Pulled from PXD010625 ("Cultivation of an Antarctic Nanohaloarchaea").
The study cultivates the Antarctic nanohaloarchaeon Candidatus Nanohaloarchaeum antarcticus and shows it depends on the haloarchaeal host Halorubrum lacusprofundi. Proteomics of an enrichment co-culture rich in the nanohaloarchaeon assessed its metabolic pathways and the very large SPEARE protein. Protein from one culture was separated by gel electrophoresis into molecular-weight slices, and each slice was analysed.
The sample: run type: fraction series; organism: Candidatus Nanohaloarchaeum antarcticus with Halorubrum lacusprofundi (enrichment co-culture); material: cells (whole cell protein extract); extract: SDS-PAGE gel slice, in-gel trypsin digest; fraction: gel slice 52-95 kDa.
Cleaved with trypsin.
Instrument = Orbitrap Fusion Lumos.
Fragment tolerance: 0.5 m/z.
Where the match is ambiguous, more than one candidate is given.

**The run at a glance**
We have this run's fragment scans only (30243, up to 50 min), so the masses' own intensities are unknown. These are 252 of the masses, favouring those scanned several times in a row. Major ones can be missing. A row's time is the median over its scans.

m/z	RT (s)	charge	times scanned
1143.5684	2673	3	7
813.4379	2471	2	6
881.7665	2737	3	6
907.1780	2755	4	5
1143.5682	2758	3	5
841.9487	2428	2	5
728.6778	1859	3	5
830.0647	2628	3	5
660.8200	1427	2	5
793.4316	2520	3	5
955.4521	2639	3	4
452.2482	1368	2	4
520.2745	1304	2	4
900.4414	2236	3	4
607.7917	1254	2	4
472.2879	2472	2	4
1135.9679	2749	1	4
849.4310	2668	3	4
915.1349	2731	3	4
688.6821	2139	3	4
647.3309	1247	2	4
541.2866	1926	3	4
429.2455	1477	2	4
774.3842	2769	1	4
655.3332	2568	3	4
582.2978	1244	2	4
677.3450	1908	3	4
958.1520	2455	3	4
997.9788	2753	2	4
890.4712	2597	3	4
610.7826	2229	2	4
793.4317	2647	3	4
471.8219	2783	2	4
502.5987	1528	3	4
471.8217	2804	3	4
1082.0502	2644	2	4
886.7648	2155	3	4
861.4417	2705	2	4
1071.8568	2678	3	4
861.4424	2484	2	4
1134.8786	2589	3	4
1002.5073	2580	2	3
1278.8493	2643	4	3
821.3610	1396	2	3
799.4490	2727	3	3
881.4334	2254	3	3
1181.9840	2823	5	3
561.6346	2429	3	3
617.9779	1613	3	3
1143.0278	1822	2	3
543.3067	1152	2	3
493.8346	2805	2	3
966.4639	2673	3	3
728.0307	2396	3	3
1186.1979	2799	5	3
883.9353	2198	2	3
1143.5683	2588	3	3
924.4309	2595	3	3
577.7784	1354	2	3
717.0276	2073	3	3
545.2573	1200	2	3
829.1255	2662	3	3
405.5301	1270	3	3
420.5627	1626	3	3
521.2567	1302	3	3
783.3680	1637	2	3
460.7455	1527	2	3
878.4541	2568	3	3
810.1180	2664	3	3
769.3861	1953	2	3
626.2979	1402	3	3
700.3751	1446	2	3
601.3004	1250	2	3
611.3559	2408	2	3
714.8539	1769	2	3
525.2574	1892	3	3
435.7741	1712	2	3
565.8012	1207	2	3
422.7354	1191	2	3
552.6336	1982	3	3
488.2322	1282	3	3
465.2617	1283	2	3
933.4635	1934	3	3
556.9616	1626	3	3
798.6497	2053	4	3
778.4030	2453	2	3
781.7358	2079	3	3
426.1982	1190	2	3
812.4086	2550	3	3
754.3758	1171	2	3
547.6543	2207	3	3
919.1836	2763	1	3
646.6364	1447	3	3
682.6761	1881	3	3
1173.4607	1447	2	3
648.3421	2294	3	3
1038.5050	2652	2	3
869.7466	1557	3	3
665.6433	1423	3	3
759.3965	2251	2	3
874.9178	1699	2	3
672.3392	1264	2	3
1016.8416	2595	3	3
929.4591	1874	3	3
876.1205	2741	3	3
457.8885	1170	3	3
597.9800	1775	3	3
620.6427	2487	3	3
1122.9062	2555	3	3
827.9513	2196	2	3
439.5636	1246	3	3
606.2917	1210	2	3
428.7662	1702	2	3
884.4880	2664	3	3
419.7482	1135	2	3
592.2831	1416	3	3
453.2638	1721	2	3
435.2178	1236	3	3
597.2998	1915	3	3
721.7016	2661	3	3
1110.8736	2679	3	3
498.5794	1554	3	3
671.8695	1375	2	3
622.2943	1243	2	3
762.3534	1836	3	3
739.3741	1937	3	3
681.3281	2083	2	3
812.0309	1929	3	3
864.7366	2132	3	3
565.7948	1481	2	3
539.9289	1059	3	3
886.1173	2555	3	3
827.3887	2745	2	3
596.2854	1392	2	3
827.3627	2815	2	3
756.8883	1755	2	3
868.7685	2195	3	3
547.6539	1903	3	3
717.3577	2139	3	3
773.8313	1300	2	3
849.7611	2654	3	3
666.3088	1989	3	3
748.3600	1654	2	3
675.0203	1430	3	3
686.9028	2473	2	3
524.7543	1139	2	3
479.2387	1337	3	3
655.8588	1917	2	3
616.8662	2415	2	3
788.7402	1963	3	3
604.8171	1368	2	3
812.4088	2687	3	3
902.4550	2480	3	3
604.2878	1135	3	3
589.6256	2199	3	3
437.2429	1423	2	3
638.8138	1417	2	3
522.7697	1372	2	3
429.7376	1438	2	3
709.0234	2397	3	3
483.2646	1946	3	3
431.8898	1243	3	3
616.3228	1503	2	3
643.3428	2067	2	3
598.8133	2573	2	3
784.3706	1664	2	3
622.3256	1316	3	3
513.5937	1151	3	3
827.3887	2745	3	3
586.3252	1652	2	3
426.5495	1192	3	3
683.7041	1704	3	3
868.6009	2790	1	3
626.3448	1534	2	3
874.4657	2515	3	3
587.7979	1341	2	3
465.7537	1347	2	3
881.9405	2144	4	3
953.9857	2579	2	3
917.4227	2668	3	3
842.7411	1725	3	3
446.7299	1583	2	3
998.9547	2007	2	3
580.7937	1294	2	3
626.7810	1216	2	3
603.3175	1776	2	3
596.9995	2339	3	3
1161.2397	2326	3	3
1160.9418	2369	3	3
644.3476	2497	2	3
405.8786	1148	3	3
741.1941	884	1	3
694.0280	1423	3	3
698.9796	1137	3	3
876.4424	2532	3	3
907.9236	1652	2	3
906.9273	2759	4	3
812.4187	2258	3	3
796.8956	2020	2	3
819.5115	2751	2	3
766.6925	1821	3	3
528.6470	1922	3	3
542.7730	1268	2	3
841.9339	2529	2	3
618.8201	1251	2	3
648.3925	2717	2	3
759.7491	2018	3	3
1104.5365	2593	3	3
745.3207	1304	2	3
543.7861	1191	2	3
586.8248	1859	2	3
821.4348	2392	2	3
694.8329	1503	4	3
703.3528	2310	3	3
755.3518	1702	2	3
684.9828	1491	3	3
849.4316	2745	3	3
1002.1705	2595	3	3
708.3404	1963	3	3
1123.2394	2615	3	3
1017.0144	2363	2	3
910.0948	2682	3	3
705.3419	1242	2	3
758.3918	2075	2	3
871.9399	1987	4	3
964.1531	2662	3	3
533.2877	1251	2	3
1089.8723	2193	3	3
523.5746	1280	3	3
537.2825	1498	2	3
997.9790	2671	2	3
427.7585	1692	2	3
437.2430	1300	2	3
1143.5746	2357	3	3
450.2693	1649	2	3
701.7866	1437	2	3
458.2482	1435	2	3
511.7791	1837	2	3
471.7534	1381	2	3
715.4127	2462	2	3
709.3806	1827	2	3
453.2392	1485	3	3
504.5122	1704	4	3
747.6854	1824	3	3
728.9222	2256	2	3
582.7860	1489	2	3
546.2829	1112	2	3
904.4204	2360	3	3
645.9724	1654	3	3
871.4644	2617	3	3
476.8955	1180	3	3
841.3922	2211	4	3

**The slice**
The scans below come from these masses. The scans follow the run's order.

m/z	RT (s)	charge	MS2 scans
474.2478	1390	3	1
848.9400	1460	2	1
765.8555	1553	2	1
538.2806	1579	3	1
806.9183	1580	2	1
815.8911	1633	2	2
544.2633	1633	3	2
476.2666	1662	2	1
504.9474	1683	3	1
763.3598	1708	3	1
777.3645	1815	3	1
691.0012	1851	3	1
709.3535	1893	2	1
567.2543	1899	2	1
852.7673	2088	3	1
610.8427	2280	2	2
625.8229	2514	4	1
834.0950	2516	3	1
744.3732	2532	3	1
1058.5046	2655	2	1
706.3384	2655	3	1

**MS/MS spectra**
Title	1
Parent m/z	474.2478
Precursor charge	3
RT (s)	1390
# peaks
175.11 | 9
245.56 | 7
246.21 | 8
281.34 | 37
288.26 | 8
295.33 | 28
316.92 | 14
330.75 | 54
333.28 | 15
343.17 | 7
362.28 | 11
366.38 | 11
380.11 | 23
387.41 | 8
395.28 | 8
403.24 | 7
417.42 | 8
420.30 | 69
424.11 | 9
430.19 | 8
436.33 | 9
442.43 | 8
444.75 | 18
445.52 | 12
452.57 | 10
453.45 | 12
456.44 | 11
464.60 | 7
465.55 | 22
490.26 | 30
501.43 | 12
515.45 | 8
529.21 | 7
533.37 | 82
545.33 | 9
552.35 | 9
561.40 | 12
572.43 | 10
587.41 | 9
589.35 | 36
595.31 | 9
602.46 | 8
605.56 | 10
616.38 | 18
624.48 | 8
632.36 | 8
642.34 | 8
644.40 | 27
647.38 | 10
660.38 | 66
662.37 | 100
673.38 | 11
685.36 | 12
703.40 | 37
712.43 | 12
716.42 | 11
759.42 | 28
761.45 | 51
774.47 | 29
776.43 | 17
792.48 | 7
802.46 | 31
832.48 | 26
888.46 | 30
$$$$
Fragment annotation:
175.11: y1
245.56: b4^2
295.33: b5^2
330.75: b6^2
333.28: y3
362.28: b3
403.24: y4-NH3
420.30: y4
444.75: b8^2
490.26: b4
501.43: b9^2
515.45: y5-H2O
533.37: y5
589.35: b5
595.31: b11^2
642.34: b6-H2O
644.40: y6-H2O
660.38: b6
662.37: y6
759.42: b7
761.45: y7
832.48: y8
888.46: b8
ID: SHHQVAVELSTGR - almost certain

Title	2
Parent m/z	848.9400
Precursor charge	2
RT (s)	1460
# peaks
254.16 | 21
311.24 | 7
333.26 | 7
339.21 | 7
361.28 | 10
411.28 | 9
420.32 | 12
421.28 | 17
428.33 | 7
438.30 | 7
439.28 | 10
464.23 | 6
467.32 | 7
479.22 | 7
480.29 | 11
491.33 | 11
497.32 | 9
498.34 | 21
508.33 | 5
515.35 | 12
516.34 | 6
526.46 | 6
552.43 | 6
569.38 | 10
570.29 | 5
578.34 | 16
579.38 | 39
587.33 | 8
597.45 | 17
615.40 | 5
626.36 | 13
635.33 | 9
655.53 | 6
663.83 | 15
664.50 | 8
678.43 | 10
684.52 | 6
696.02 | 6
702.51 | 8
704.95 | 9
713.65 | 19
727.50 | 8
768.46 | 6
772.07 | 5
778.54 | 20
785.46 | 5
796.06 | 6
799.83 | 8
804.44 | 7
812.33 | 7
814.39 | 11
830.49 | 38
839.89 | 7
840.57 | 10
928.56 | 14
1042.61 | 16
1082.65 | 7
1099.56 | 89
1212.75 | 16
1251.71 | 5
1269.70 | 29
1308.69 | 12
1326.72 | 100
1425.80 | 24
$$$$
Fragment annotation:
254.16: b3-H2O
361.28: y3
411.28: b5-NH3
428.33: b5
467.32: b6-H2O
480.29: y4-H2O
498.34: y4
552.43: y5-NH3
569.38: y5
626.36: y6
635.33: y13^2
655.53: b8
663.83: y14^2
713.65: y15^2
727.50: y7
804.44: y17-H2O^2
814.39: y8
928.56: y9
1042.61: y10
1082.65: y11-NH3
1099.56: y11
1212.75: y12
1251.71: y13-H2O
1269.70: y13
1308.69: y14-H2O or a15
1326.72: y14
1425.80: y15
ID: ATVVGGIGNNSTGAHSVR - almost certain

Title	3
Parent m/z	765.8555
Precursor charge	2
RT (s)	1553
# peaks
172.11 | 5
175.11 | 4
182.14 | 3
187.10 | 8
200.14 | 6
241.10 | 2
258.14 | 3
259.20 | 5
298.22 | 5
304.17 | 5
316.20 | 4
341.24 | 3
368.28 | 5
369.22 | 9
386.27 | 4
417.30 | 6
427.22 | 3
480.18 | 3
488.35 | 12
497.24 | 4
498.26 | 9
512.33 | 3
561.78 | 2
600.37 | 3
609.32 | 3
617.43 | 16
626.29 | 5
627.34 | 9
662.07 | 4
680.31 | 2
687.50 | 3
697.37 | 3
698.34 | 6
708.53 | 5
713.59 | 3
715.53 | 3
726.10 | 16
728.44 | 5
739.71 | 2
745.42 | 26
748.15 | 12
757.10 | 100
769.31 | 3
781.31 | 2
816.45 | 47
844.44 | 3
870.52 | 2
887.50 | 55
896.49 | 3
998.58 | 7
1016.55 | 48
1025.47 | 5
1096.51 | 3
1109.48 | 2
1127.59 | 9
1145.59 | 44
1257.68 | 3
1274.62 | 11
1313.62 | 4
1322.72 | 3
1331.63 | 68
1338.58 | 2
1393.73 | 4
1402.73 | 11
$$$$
Fragment annotation:
172.11: a2
175.11: y1
182.14: b2-H2O
200.14: b2
304.17: y2
368.28: b4-H2O
369.22: b4-NH3
386.27: b4
417.30: y3
488.35: y4
497.24: b5-H2O
498.26: b5-NH3
600.37: y5-NH3
617.43: y5
626.29: b6-H2O
627.34: b6-NH3
697.37: b7-H2O
698.34: b7-NH3
728.44: y6-NH3
745.42: y6
757.10: precursor-H2O^2
769.31: b8-NH3
816.45: y7
870.52: y8-NH3
887.50: y8
896.49: b9-H2O
998.58: y9-H2O
1016.55: y9
1025.47: b10-H2O
1096.51: b11-H2O
1127.59: y10-H2O
1145.59: y10
1257.68: y11-NH3
1274.62: y11
1313.62: y12-H2O
1331.63: y12
1338.58: b13-H2O
1402.73: y13
ID: QAGEEEAAQEAIER - almost certain

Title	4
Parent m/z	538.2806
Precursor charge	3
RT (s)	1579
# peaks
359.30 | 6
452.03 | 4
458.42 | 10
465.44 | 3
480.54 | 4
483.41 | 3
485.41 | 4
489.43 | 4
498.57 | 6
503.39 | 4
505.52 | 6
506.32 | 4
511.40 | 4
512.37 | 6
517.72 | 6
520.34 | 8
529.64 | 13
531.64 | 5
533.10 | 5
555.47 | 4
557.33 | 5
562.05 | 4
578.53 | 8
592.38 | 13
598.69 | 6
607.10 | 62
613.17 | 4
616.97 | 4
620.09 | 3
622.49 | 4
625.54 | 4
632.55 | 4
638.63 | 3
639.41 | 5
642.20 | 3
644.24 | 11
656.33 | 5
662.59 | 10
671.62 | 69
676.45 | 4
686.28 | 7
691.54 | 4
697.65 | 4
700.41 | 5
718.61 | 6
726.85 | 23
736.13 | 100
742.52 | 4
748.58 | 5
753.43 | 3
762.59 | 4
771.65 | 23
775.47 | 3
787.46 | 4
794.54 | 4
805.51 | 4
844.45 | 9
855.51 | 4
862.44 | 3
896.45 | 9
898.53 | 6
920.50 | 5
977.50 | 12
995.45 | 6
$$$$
Fragment annotation:
359.30: y3
458.42: y4
557.33: y5
578.53: y10^2 or b11^2
607.10: y11^2
662.59: y12-H2O^2
671.62: y12^2
726.85: y13-H2O^2
736.13: y13^2
771.65: y14^2
898.53: y8
ID: AAEEGTRPDEVVLAR - almost certain

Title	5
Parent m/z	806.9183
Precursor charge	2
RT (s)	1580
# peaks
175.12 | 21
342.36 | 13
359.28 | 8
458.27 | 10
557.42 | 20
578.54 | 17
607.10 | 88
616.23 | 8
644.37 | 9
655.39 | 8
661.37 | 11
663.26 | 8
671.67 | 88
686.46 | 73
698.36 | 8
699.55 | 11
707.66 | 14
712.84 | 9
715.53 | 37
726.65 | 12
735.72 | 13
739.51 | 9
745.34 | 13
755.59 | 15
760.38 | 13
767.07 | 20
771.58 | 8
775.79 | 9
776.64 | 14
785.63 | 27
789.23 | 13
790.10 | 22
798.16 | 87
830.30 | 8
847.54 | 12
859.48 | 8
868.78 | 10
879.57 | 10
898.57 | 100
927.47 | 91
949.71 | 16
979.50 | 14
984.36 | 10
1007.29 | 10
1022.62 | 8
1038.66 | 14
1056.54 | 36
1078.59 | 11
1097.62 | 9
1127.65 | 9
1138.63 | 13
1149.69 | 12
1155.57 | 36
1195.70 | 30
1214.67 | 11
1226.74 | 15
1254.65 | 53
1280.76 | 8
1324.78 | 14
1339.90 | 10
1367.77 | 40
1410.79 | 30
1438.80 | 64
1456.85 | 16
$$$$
The same neutral mass as scan 4, in a different charge state and at about the same time. Shared peaks include that scan's y3, y5, y8, y11^2, y12^2 and y14^2.
Fragment annotation:
175.12: y1
342.36: y3-NH3
359.28: y3
458.27: b5 or y4
557.42: y5
578.54: y10^2 or b11^2
607.10: y11^2
671.67: y12^2
686.46: y6
698.36: b7-NH3
715.53: b7
771.58: y14^2
798.16: precursor-H2O^2
898.57: y8
927.47: b9
1056.54: b10
1138.63: y10-NH3 or b11-NH3
1155.57: b11 or y10
1195.70: y11-NH3
1254.65: b12
1324.78: y12-NH3
1367.77: b13
1438.80: b14
ID: AAEEGTRPDEVVLAR - almost certain

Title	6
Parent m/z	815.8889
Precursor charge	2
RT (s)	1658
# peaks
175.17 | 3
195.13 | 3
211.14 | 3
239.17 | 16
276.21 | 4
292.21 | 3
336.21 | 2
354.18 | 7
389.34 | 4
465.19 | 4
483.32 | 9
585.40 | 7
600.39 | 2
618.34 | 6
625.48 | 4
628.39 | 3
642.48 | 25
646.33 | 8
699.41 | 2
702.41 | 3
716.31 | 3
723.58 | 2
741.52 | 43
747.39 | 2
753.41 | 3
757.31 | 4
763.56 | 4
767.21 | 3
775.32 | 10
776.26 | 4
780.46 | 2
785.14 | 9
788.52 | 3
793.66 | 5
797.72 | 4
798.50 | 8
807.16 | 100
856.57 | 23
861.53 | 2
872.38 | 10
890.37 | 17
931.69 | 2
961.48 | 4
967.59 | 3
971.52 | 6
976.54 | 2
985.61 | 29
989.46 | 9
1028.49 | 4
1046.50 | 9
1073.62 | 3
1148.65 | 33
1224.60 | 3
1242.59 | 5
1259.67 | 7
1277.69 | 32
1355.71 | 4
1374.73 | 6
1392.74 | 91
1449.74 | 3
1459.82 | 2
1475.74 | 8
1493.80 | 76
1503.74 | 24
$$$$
Fragment annotation:
175.17: y1
211.14: a2
239.17: b2
276.21: y2
336.21: b3-H2O
354.18: b3
389.34: y3
465.19: b4-H2O
483.32: b4
585.40: y5
618.34: a5
625.48: y6-NH3
628.39: b5-H2O
642.48: y6
646.33: b5
723.58: y7-H2O
741.52: y7
757.31: b6-H2O
775.32: b6
776.26: b6+i
807.16: precursor-H2O^2
856.57: y8
872.38: b7-H2O
890.37: b7
961.48: a8
967.59: y9-H2O
971.52: b8-H2O
985.61: y9
989.46: b8
1028.49: b9-H2O
1046.50: b9
1148.65: y10
1224.60: b11-H2O
1242.59: b11
1259.67: y11-H2O
1277.69: y11
1355.71: b12
1374.73: y12-H2O
1392.74: y12
1475.74: y13-H2O
1493.80: y13
ID: HTDEYEDVGPVITR - almost certain

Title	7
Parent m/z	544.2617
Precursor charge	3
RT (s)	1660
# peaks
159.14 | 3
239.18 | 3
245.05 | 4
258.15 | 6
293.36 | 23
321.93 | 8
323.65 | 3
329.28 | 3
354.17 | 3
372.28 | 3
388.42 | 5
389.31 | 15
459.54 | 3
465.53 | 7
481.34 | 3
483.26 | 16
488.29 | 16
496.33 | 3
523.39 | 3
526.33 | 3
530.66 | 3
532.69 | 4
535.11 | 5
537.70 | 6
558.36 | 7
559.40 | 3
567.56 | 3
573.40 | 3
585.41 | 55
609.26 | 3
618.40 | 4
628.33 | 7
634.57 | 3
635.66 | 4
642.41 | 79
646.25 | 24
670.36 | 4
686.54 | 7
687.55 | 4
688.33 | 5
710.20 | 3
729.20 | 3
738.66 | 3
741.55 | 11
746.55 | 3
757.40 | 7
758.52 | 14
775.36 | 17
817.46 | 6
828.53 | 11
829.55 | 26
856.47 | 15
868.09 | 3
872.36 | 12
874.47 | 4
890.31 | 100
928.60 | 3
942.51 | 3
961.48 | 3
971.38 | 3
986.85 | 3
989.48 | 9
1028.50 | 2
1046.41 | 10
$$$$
The same neutral mass as scan 6, at another charge and at about the same time. The peaks in common include scan 6's b7, b8, b9, y3, y5, y6, y7 and y8.
Fragment annotation:
239.18: b2
258.15: y2-H2O
293.36: y5^2
323.65: b5^2
354.17: b3
372.28: y3-NH3
389.31: y3
483.26: b4
488.29: y4
585.41: y5
628.33: b5-H2O
642.41: y6
646.25: b5
741.55: y7
757.40: b6-H2O
775.36: b6
856.47: y8
872.36: b7-H2O
890.31: b7
971.38: b8-H2O
989.48: b8
1046.41: b9
ID: HTDEYEDVGPVITR - almost certain

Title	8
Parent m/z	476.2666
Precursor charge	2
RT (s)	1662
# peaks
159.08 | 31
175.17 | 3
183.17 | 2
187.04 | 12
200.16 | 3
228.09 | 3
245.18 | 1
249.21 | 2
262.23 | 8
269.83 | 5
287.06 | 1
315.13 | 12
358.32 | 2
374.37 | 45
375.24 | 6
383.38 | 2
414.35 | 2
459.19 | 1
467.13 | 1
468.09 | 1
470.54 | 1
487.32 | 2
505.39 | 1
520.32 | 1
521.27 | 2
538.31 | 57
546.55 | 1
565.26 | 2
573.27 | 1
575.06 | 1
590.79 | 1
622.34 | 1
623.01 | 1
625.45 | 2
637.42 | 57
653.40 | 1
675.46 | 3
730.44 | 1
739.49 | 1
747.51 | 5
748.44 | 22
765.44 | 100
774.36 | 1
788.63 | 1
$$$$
Fragment annotation:
159.08: a2
175.17: y1
187.04: b2
262.23: y2
269.83: y4^2
315.13: b3
374.37: y6-H2O^2
375.24: y3
414.35: b4
521.27: y4-NH3
538.31: y4
637.42: y5
747.51: y6-H2O
748.44: y6-NH3
765.44: y6
ID: SVQVYLSR - almost certain

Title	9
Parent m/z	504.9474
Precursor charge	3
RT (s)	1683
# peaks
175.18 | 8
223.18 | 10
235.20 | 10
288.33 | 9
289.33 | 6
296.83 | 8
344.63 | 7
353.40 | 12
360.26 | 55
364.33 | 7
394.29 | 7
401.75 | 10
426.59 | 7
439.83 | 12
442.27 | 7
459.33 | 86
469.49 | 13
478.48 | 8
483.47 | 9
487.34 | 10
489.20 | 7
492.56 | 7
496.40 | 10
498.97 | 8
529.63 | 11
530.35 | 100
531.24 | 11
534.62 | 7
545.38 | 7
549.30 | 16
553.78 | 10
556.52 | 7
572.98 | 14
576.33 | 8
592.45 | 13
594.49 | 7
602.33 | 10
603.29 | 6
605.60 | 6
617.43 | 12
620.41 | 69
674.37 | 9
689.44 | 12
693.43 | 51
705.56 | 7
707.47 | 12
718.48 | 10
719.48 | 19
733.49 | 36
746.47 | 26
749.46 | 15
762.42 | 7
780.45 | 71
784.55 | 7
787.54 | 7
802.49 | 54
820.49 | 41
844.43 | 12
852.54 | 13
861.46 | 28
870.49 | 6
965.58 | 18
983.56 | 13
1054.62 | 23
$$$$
Fragment annotation:
175.18: y1
360.26: y3
364.33: b3
401.75: b8-H2O^2
442.27: y4-NH3
459.33: y4
492.56: b9^2
498.97: precursor-H2O^3
530.35: y5
531.24: y5+i
549.30: b5
592.45: a6
602.33: b6-H2O
620.41: b6
693.43: y6
733.49: b7
762.42: y7-H2O
780.45: y7
802.49: b8-H2O
820.49: b8
965.58: b9-H2O
983.56: b9
1054.62: b10
ID: LLHGQALSYAVANR - almost certain

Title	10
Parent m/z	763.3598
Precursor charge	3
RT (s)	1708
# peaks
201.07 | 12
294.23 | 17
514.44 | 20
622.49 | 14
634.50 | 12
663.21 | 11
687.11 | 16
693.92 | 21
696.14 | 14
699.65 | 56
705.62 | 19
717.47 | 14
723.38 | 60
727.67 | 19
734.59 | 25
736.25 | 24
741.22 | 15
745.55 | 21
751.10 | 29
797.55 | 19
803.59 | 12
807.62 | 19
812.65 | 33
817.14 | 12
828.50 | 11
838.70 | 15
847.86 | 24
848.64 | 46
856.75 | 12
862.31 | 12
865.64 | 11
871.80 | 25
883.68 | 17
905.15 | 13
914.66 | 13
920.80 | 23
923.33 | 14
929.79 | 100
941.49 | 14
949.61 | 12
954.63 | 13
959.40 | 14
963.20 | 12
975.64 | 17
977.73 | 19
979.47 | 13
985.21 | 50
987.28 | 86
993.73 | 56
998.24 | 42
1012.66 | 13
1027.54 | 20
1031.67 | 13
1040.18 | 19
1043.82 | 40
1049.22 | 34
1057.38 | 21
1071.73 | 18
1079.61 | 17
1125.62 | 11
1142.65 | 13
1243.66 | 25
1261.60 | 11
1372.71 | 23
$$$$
Fragment annotation:
294.23: y2
514.44: b9-H2O^2 or y8^2
622.49: y10^2 or b11-H2O^2
687.11: y11^2
705.62: y17^3
734.59: y18^3
751.10: y12^2
797.55: y6
807.62: y13^2
929.79: y15^2
993.73: y16^2
998.24: b17^2
1027.54: y8
1071.73: b18^2
1142.65: y9
1243.66: y10
1261.60: b11
1372.71: y11
ID: SSQQDELKETDTEARFEFK - almost certain

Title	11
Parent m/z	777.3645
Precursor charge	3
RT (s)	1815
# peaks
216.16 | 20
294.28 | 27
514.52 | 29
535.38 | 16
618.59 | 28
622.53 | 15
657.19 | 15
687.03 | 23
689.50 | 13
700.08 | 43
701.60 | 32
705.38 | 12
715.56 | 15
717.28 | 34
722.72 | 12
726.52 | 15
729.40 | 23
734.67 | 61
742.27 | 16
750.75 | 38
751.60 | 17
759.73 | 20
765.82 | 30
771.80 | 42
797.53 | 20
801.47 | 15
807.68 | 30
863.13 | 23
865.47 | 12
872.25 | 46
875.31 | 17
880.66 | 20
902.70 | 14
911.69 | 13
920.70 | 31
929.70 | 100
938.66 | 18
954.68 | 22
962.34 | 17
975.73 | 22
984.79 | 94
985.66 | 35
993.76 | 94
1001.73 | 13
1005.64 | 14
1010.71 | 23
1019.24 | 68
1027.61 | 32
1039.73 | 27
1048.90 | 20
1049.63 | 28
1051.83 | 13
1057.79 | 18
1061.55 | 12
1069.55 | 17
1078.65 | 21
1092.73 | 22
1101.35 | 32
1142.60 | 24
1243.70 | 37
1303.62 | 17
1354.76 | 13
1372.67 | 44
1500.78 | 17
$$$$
Relative to scan 10, the neutral mass is about 42.01 Da heavier. The peaks in common include that scan's y10, y11, y11^2, y12^2, y13^2, y15^2, y16^2 and y18^3. Moved by the same mass, divided by the ion's charge: that scan's b11 to 1303.62, b17^2 to 1019.24, b18^2 to 1092.73.
Fragment annotation:
294.28: y2
514.52: y8^2
535.38: b9-H2O^2
622.53: y10^2
687.03: y11^2
717.28: b6
726.52: y5
734.67: y18^3
750.75: y12^2
771.80: precursor-H2O^3
797.53: y6
807.68: y13^2
863.13: y14-H2O^2
872.25: y14^2
929.70: y15^2
954.68: b16^2
993.76: y16^2
1019.24: b17^2
1027.61: y8
1057.79: y17^2
1069.55: b9-H2O
1092.73: b18^2
1101.35: y18^2
1142.60: y9
1243.70: y10
1303.62: b11
1372.67: y11
1500.78: y12
ID: (+42.01)-SSQQDELKETDTEARFEFK - almost certain

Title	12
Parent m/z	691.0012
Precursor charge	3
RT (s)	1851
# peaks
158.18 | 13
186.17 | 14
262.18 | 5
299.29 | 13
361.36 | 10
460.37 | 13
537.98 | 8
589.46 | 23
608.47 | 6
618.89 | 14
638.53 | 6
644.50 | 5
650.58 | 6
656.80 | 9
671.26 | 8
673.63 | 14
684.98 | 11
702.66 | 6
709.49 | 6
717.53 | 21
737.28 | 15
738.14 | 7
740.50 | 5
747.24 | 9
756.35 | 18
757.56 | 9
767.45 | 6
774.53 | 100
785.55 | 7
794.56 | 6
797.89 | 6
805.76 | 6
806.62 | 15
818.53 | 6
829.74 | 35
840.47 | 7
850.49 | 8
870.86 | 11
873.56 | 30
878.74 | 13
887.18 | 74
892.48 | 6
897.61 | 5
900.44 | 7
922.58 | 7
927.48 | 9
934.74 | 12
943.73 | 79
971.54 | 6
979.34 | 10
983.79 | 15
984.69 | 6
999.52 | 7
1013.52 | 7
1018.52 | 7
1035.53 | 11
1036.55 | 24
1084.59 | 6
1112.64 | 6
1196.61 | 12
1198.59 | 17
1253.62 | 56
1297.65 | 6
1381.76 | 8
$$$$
Fragment annotation:
158.18: a2 or y1-NH3
186.17: b2
262.18: y2
299.29: b3
361.36: y3
460.37: y4
589.46: y5
684.98: precursor-H2O^3
717.53: y6
756.35: y13^2 or y7-H2O
774.53: y7
806.62: b14^2
818.53: b7
829.74: y14^2
873.56: y8
887.18: y15^2
934.74: y16-H2O^2
943.73: y16^2
979.34: y17^2
1035.53: b9
1036.55: y9
1196.61: y10
1198.59: b10
1253.62: y11
1297.65: b11
1381.76: y12
ID: NALDFEKGC(+57.02)YVGQEVVSR - almost certain

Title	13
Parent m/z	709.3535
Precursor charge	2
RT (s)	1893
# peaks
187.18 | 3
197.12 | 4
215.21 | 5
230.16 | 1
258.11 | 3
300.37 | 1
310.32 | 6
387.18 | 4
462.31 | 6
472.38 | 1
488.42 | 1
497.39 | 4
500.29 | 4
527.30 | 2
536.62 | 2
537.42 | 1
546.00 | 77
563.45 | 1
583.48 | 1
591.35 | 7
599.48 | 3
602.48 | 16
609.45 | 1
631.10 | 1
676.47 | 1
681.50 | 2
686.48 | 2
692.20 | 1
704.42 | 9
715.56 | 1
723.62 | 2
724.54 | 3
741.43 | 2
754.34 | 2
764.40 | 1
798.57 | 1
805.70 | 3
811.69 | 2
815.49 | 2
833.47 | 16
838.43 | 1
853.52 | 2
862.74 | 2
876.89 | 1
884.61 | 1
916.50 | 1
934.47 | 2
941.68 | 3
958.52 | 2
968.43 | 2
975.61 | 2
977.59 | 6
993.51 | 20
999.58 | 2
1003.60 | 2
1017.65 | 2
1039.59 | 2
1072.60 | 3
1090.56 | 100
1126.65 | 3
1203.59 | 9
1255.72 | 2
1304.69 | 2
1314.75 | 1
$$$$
Fragment annotation:
187.18: a2
197.12: b2-H2O
215.21: b2
310.32: b3-H2O
387.18: y3-H2O
462.31: y4
497.39: y8^2
546.00: y9^2
591.35: y5
602.48: y10^2
704.42: y6
833.47: y7
993.51: y8
1072.60: y9-H2O
1090.56: y9
1203.59: y10
1304.69: y11
ID: LTLPC(+57.02)EIEGTER - almost certain

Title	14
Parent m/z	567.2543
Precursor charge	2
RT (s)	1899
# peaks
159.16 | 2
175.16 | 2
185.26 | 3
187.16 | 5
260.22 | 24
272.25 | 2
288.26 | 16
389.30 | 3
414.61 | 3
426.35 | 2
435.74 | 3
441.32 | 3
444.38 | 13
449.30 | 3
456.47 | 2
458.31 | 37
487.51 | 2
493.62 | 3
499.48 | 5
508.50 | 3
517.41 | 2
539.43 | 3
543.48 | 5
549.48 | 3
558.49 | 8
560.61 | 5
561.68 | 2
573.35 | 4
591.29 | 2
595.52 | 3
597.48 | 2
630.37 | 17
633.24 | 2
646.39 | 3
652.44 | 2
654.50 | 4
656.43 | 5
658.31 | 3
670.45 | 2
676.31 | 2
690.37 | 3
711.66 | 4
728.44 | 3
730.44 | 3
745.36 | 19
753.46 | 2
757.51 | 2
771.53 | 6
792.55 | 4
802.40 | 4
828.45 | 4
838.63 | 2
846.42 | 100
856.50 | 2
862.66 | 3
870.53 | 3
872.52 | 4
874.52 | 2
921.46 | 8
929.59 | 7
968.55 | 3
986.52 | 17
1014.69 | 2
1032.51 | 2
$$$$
Fragment annotation:
159.16: imm. W
175.16: y1
260.22: a2
288.26: b2
389.30: b3
441.32: y3-NH3
458.31: y3
573.35: y4
630.37: y5
658.31: b6-H2O
676.31: b6
728.44: y6-NH3
745.36: y6
828.45: y7-H2O
846.42: y7
1032.51: y8
ID: TWTDGDPWR - almost certain

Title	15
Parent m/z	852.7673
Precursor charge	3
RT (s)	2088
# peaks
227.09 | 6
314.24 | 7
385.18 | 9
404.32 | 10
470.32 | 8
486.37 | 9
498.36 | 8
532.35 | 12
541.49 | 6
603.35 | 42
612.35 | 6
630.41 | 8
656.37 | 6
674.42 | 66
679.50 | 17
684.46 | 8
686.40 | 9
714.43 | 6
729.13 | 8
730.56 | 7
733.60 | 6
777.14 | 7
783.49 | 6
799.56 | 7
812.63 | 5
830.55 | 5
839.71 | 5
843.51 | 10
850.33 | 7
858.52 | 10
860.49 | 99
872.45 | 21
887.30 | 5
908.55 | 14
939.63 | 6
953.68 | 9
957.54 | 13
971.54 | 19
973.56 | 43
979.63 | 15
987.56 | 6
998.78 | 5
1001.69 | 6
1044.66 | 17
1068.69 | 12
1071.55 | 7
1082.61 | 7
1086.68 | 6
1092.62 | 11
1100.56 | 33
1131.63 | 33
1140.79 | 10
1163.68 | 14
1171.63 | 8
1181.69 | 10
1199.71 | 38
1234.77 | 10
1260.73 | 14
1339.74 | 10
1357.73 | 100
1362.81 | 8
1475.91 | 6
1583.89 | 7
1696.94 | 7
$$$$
Fragment annotation:
404.32: y3
486.37: b4 or b9^2
532.35: y4
603.35: y5
656.37: y6-H2O
674.42: y6
679.50: y12^2
686.40: b6
729.13: y13^2
783.49: b15-H2O^2
860.49: y7
872.45: b8
971.54: b9
973.56: y8
1044.66: y9
1082.61: b10-H2O
1100.56: b10
1131.63: y10
1171.63: a11
1181.69: b11-H2O
1199.71: b11
1260.73: y11
1339.74: y12-H2O
1357.73: y12
1583.89: b15
1696.94: b16
ID: IEKDSLGEVEVPESALWAAQTQR - almost certain

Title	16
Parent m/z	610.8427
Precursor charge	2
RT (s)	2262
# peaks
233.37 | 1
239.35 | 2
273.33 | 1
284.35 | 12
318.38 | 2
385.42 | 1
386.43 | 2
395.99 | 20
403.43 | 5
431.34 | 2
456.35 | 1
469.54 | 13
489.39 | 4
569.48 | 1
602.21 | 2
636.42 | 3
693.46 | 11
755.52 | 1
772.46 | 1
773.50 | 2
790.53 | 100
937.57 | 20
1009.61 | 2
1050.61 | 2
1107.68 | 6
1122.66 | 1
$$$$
Fragment annotation:
284.35: b3
395.99: y8^2
403.43: a4
431.34: b4
469.54: y9^2
489.39: y5
636.42: y6
693.46: y7
773.50: y8-NH3
790.53: y8
937.57: y9
1107.68: y11
ID: LGIFPGFGGTVR - almost certain

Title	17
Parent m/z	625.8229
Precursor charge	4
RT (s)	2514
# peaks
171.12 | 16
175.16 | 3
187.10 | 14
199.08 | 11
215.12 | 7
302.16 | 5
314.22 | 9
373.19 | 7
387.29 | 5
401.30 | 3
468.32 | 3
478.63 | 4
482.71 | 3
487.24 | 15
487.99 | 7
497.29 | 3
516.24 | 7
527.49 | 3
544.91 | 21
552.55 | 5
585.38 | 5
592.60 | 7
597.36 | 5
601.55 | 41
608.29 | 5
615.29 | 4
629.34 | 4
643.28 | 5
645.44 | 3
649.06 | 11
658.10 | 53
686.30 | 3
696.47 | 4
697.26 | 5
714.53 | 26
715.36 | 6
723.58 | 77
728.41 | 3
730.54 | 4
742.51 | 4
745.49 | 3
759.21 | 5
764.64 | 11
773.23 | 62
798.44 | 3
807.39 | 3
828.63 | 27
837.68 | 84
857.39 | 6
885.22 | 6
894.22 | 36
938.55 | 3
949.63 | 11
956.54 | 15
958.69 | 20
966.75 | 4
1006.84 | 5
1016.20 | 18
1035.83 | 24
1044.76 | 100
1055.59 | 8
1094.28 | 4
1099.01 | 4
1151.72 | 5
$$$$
Fragment annotation:
171.12: a2
175.16: y1
199.08: b2
314.22: b3
487.24: y3
544.91: y8^2
585.38: b6
601.55: y9^2
649.06: y10-H2O^2
658.10: y10^2
714.53: b7 or y11-H2O^2
723.58: y11^2
728.41: y5-NH3
745.49: y5
764.64: b14^2
773.23: y12^2
828.63: y13-H2O^2
837.68: y13^2
894.22: y14^2
938.55: b9-H2O
949.63: y15-H2O^2
956.54: b9
958.69: y15^2
1016.20: y16^2
1035.83: y17-H2O^2
1044.76: y17^2
1055.59: b10
1094.28: y18^2
1151.72: y19^2
ID: VVDVGDEIEVMILDIDEERRR - almost certain

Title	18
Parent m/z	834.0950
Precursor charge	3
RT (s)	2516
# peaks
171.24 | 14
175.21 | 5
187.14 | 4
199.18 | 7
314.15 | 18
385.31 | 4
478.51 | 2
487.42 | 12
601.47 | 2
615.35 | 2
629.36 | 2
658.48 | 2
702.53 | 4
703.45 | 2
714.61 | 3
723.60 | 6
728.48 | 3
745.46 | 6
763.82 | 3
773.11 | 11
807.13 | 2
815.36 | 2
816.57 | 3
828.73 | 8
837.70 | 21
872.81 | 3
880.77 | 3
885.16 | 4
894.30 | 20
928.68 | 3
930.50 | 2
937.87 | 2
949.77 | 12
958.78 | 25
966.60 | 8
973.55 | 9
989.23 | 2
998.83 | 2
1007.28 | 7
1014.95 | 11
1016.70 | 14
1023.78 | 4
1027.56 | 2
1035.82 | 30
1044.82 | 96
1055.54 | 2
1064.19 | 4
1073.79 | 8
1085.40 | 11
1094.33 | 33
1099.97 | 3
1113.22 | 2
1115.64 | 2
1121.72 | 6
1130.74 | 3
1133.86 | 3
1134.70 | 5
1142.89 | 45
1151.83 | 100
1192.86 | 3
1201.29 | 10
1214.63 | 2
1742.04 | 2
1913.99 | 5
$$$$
The same neutral mass as scan 17, in a different charge state and at about the same time. Shared peaks include scan 17's y11^2, y12^2, y13^2, y14^2, y15^2, y17^2, y18^2 and y19^2.
Fragment annotation:
171.24: a2
175.21: y1
199.18: b2
314.15: b3
385.31: a4
487.42: y3
601.47: y9^2
723.60: y11^2
728.48: y5-NH3
745.46: y5
773.11: y12^2
837.70: y13^2
885.16: y14-H2O^2
894.30: y14^2
949.77: y15-H2O^2
958.78: y15^2
973.55: y7
1035.82: y17-H2O^2
1044.82: y17^2
1055.54: b10
1085.40: b19^2 or y18-H2O^2
1094.33: y18^2
1142.89: y19-H2O^2
1151.83: y19^2
1201.29: y20^2
ID: VVDVGDEIEVMILDIDEERRR - almost certain

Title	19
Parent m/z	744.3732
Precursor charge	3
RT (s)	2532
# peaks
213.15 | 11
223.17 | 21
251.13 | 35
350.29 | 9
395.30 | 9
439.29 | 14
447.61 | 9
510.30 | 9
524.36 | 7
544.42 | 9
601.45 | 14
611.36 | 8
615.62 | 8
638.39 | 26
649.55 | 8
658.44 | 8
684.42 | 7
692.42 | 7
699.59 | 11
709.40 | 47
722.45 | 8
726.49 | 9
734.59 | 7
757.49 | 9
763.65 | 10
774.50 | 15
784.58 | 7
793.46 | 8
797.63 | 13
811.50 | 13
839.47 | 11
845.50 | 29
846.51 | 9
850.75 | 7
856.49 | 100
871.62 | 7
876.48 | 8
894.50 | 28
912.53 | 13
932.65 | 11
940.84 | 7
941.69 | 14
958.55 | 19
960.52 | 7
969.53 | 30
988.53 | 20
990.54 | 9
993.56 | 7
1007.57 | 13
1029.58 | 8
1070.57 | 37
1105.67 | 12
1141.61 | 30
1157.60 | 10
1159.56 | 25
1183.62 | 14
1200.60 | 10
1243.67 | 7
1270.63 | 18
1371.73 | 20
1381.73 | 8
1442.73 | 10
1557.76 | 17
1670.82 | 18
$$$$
Fragment annotation: no ion series assigned
ID: unassigned

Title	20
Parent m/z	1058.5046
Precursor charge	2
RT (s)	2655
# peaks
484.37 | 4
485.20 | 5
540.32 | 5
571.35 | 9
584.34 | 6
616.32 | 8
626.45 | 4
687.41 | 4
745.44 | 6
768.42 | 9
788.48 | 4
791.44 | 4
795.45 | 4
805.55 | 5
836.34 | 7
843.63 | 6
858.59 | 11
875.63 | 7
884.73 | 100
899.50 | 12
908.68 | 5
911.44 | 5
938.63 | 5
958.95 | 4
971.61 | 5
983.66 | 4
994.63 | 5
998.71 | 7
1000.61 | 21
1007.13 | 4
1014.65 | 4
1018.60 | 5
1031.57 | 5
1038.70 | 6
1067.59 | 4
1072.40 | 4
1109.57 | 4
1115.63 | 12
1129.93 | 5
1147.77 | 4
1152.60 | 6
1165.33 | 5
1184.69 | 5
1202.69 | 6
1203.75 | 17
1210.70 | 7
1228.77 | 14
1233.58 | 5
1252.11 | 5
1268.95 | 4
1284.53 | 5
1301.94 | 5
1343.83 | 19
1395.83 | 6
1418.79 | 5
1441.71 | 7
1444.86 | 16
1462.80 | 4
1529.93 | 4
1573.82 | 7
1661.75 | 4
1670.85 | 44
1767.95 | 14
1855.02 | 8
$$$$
Fragment annotation:
616.32: y5
858.59: y7
884.73: y16^2
1000.61: y9
1115.63: y10
1210.70: y11-H2O
1228.77: y11
1343.83: y12
1444.86: y13
1573.82: y14
1670.85: y15
1767.95: y16
1855.02: y17
ID: TC(+57.02)SPPETDLDAALEWLAAR - almost certain

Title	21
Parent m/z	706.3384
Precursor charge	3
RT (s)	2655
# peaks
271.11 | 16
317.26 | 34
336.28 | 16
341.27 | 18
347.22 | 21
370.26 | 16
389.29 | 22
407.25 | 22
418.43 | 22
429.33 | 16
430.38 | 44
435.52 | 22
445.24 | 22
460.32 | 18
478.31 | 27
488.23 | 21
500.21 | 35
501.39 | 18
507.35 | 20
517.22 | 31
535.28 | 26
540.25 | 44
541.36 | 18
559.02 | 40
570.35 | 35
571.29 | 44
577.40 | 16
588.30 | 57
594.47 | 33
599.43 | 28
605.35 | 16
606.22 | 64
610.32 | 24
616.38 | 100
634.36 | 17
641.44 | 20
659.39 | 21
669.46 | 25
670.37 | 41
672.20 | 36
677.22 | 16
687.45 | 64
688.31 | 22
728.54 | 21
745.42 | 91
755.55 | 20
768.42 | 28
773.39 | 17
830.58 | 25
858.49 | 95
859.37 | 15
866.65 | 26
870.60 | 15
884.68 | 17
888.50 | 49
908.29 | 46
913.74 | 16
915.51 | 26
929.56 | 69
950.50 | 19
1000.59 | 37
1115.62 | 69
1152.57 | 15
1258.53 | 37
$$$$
Fragment annotation:
317.26: y3
430.38: y4
594.47: b11^2
616.38: y5
672.20: b6 or y12^2
745.42: y6
773.39: b7
858.49: y7
859.37: y7+i
884.68: y16^2
888.50: b8
929.56: y8
1000.59: y9
1115.62: y10
1258.53: b12
ID: TC(+57.02)SPPETDLDAALEWLAAR isolated at M+1 - almost certain

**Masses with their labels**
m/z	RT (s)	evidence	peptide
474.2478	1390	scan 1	SHHQVAVELSTGR
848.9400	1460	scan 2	ATVVGGIGNNSTGAHSVR
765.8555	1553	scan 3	QAGEEEAAQEAIER
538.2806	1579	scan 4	AAEEGTRPDEVVLAR
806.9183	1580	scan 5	AAEEGTRPDEVVLAR
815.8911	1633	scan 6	HTDEYEDVGPVITR
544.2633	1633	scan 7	HTDEYEDVGPVITR
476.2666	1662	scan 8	SVQVYLSR
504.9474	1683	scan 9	LLHGQALSYAVANR
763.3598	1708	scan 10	SSQQDELKETDTEARFEFK
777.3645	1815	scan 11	(+42.01)-SSQQDELKETDTEARFEFK
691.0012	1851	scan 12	NALDFEKGC(+57.02)YVGQEVVSR
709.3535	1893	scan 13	LTLPC(+57.02)EIEGTER
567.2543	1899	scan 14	TWTDGDPWR
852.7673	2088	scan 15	IEKDSLGEVEVPESALWAAQTQR
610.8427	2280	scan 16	LGIFPGFGGTVR
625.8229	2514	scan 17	VVDVGDEIEVMILDIDEERRR
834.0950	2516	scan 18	VVDVGDEIEVMILDIDEERRR
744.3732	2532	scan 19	unassigned
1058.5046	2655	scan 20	TC(+57.02)SPPETDLDAALEWLAAR
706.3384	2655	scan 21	TC(+57.02)SPPETDLDAALEWLAAR isolated at M+1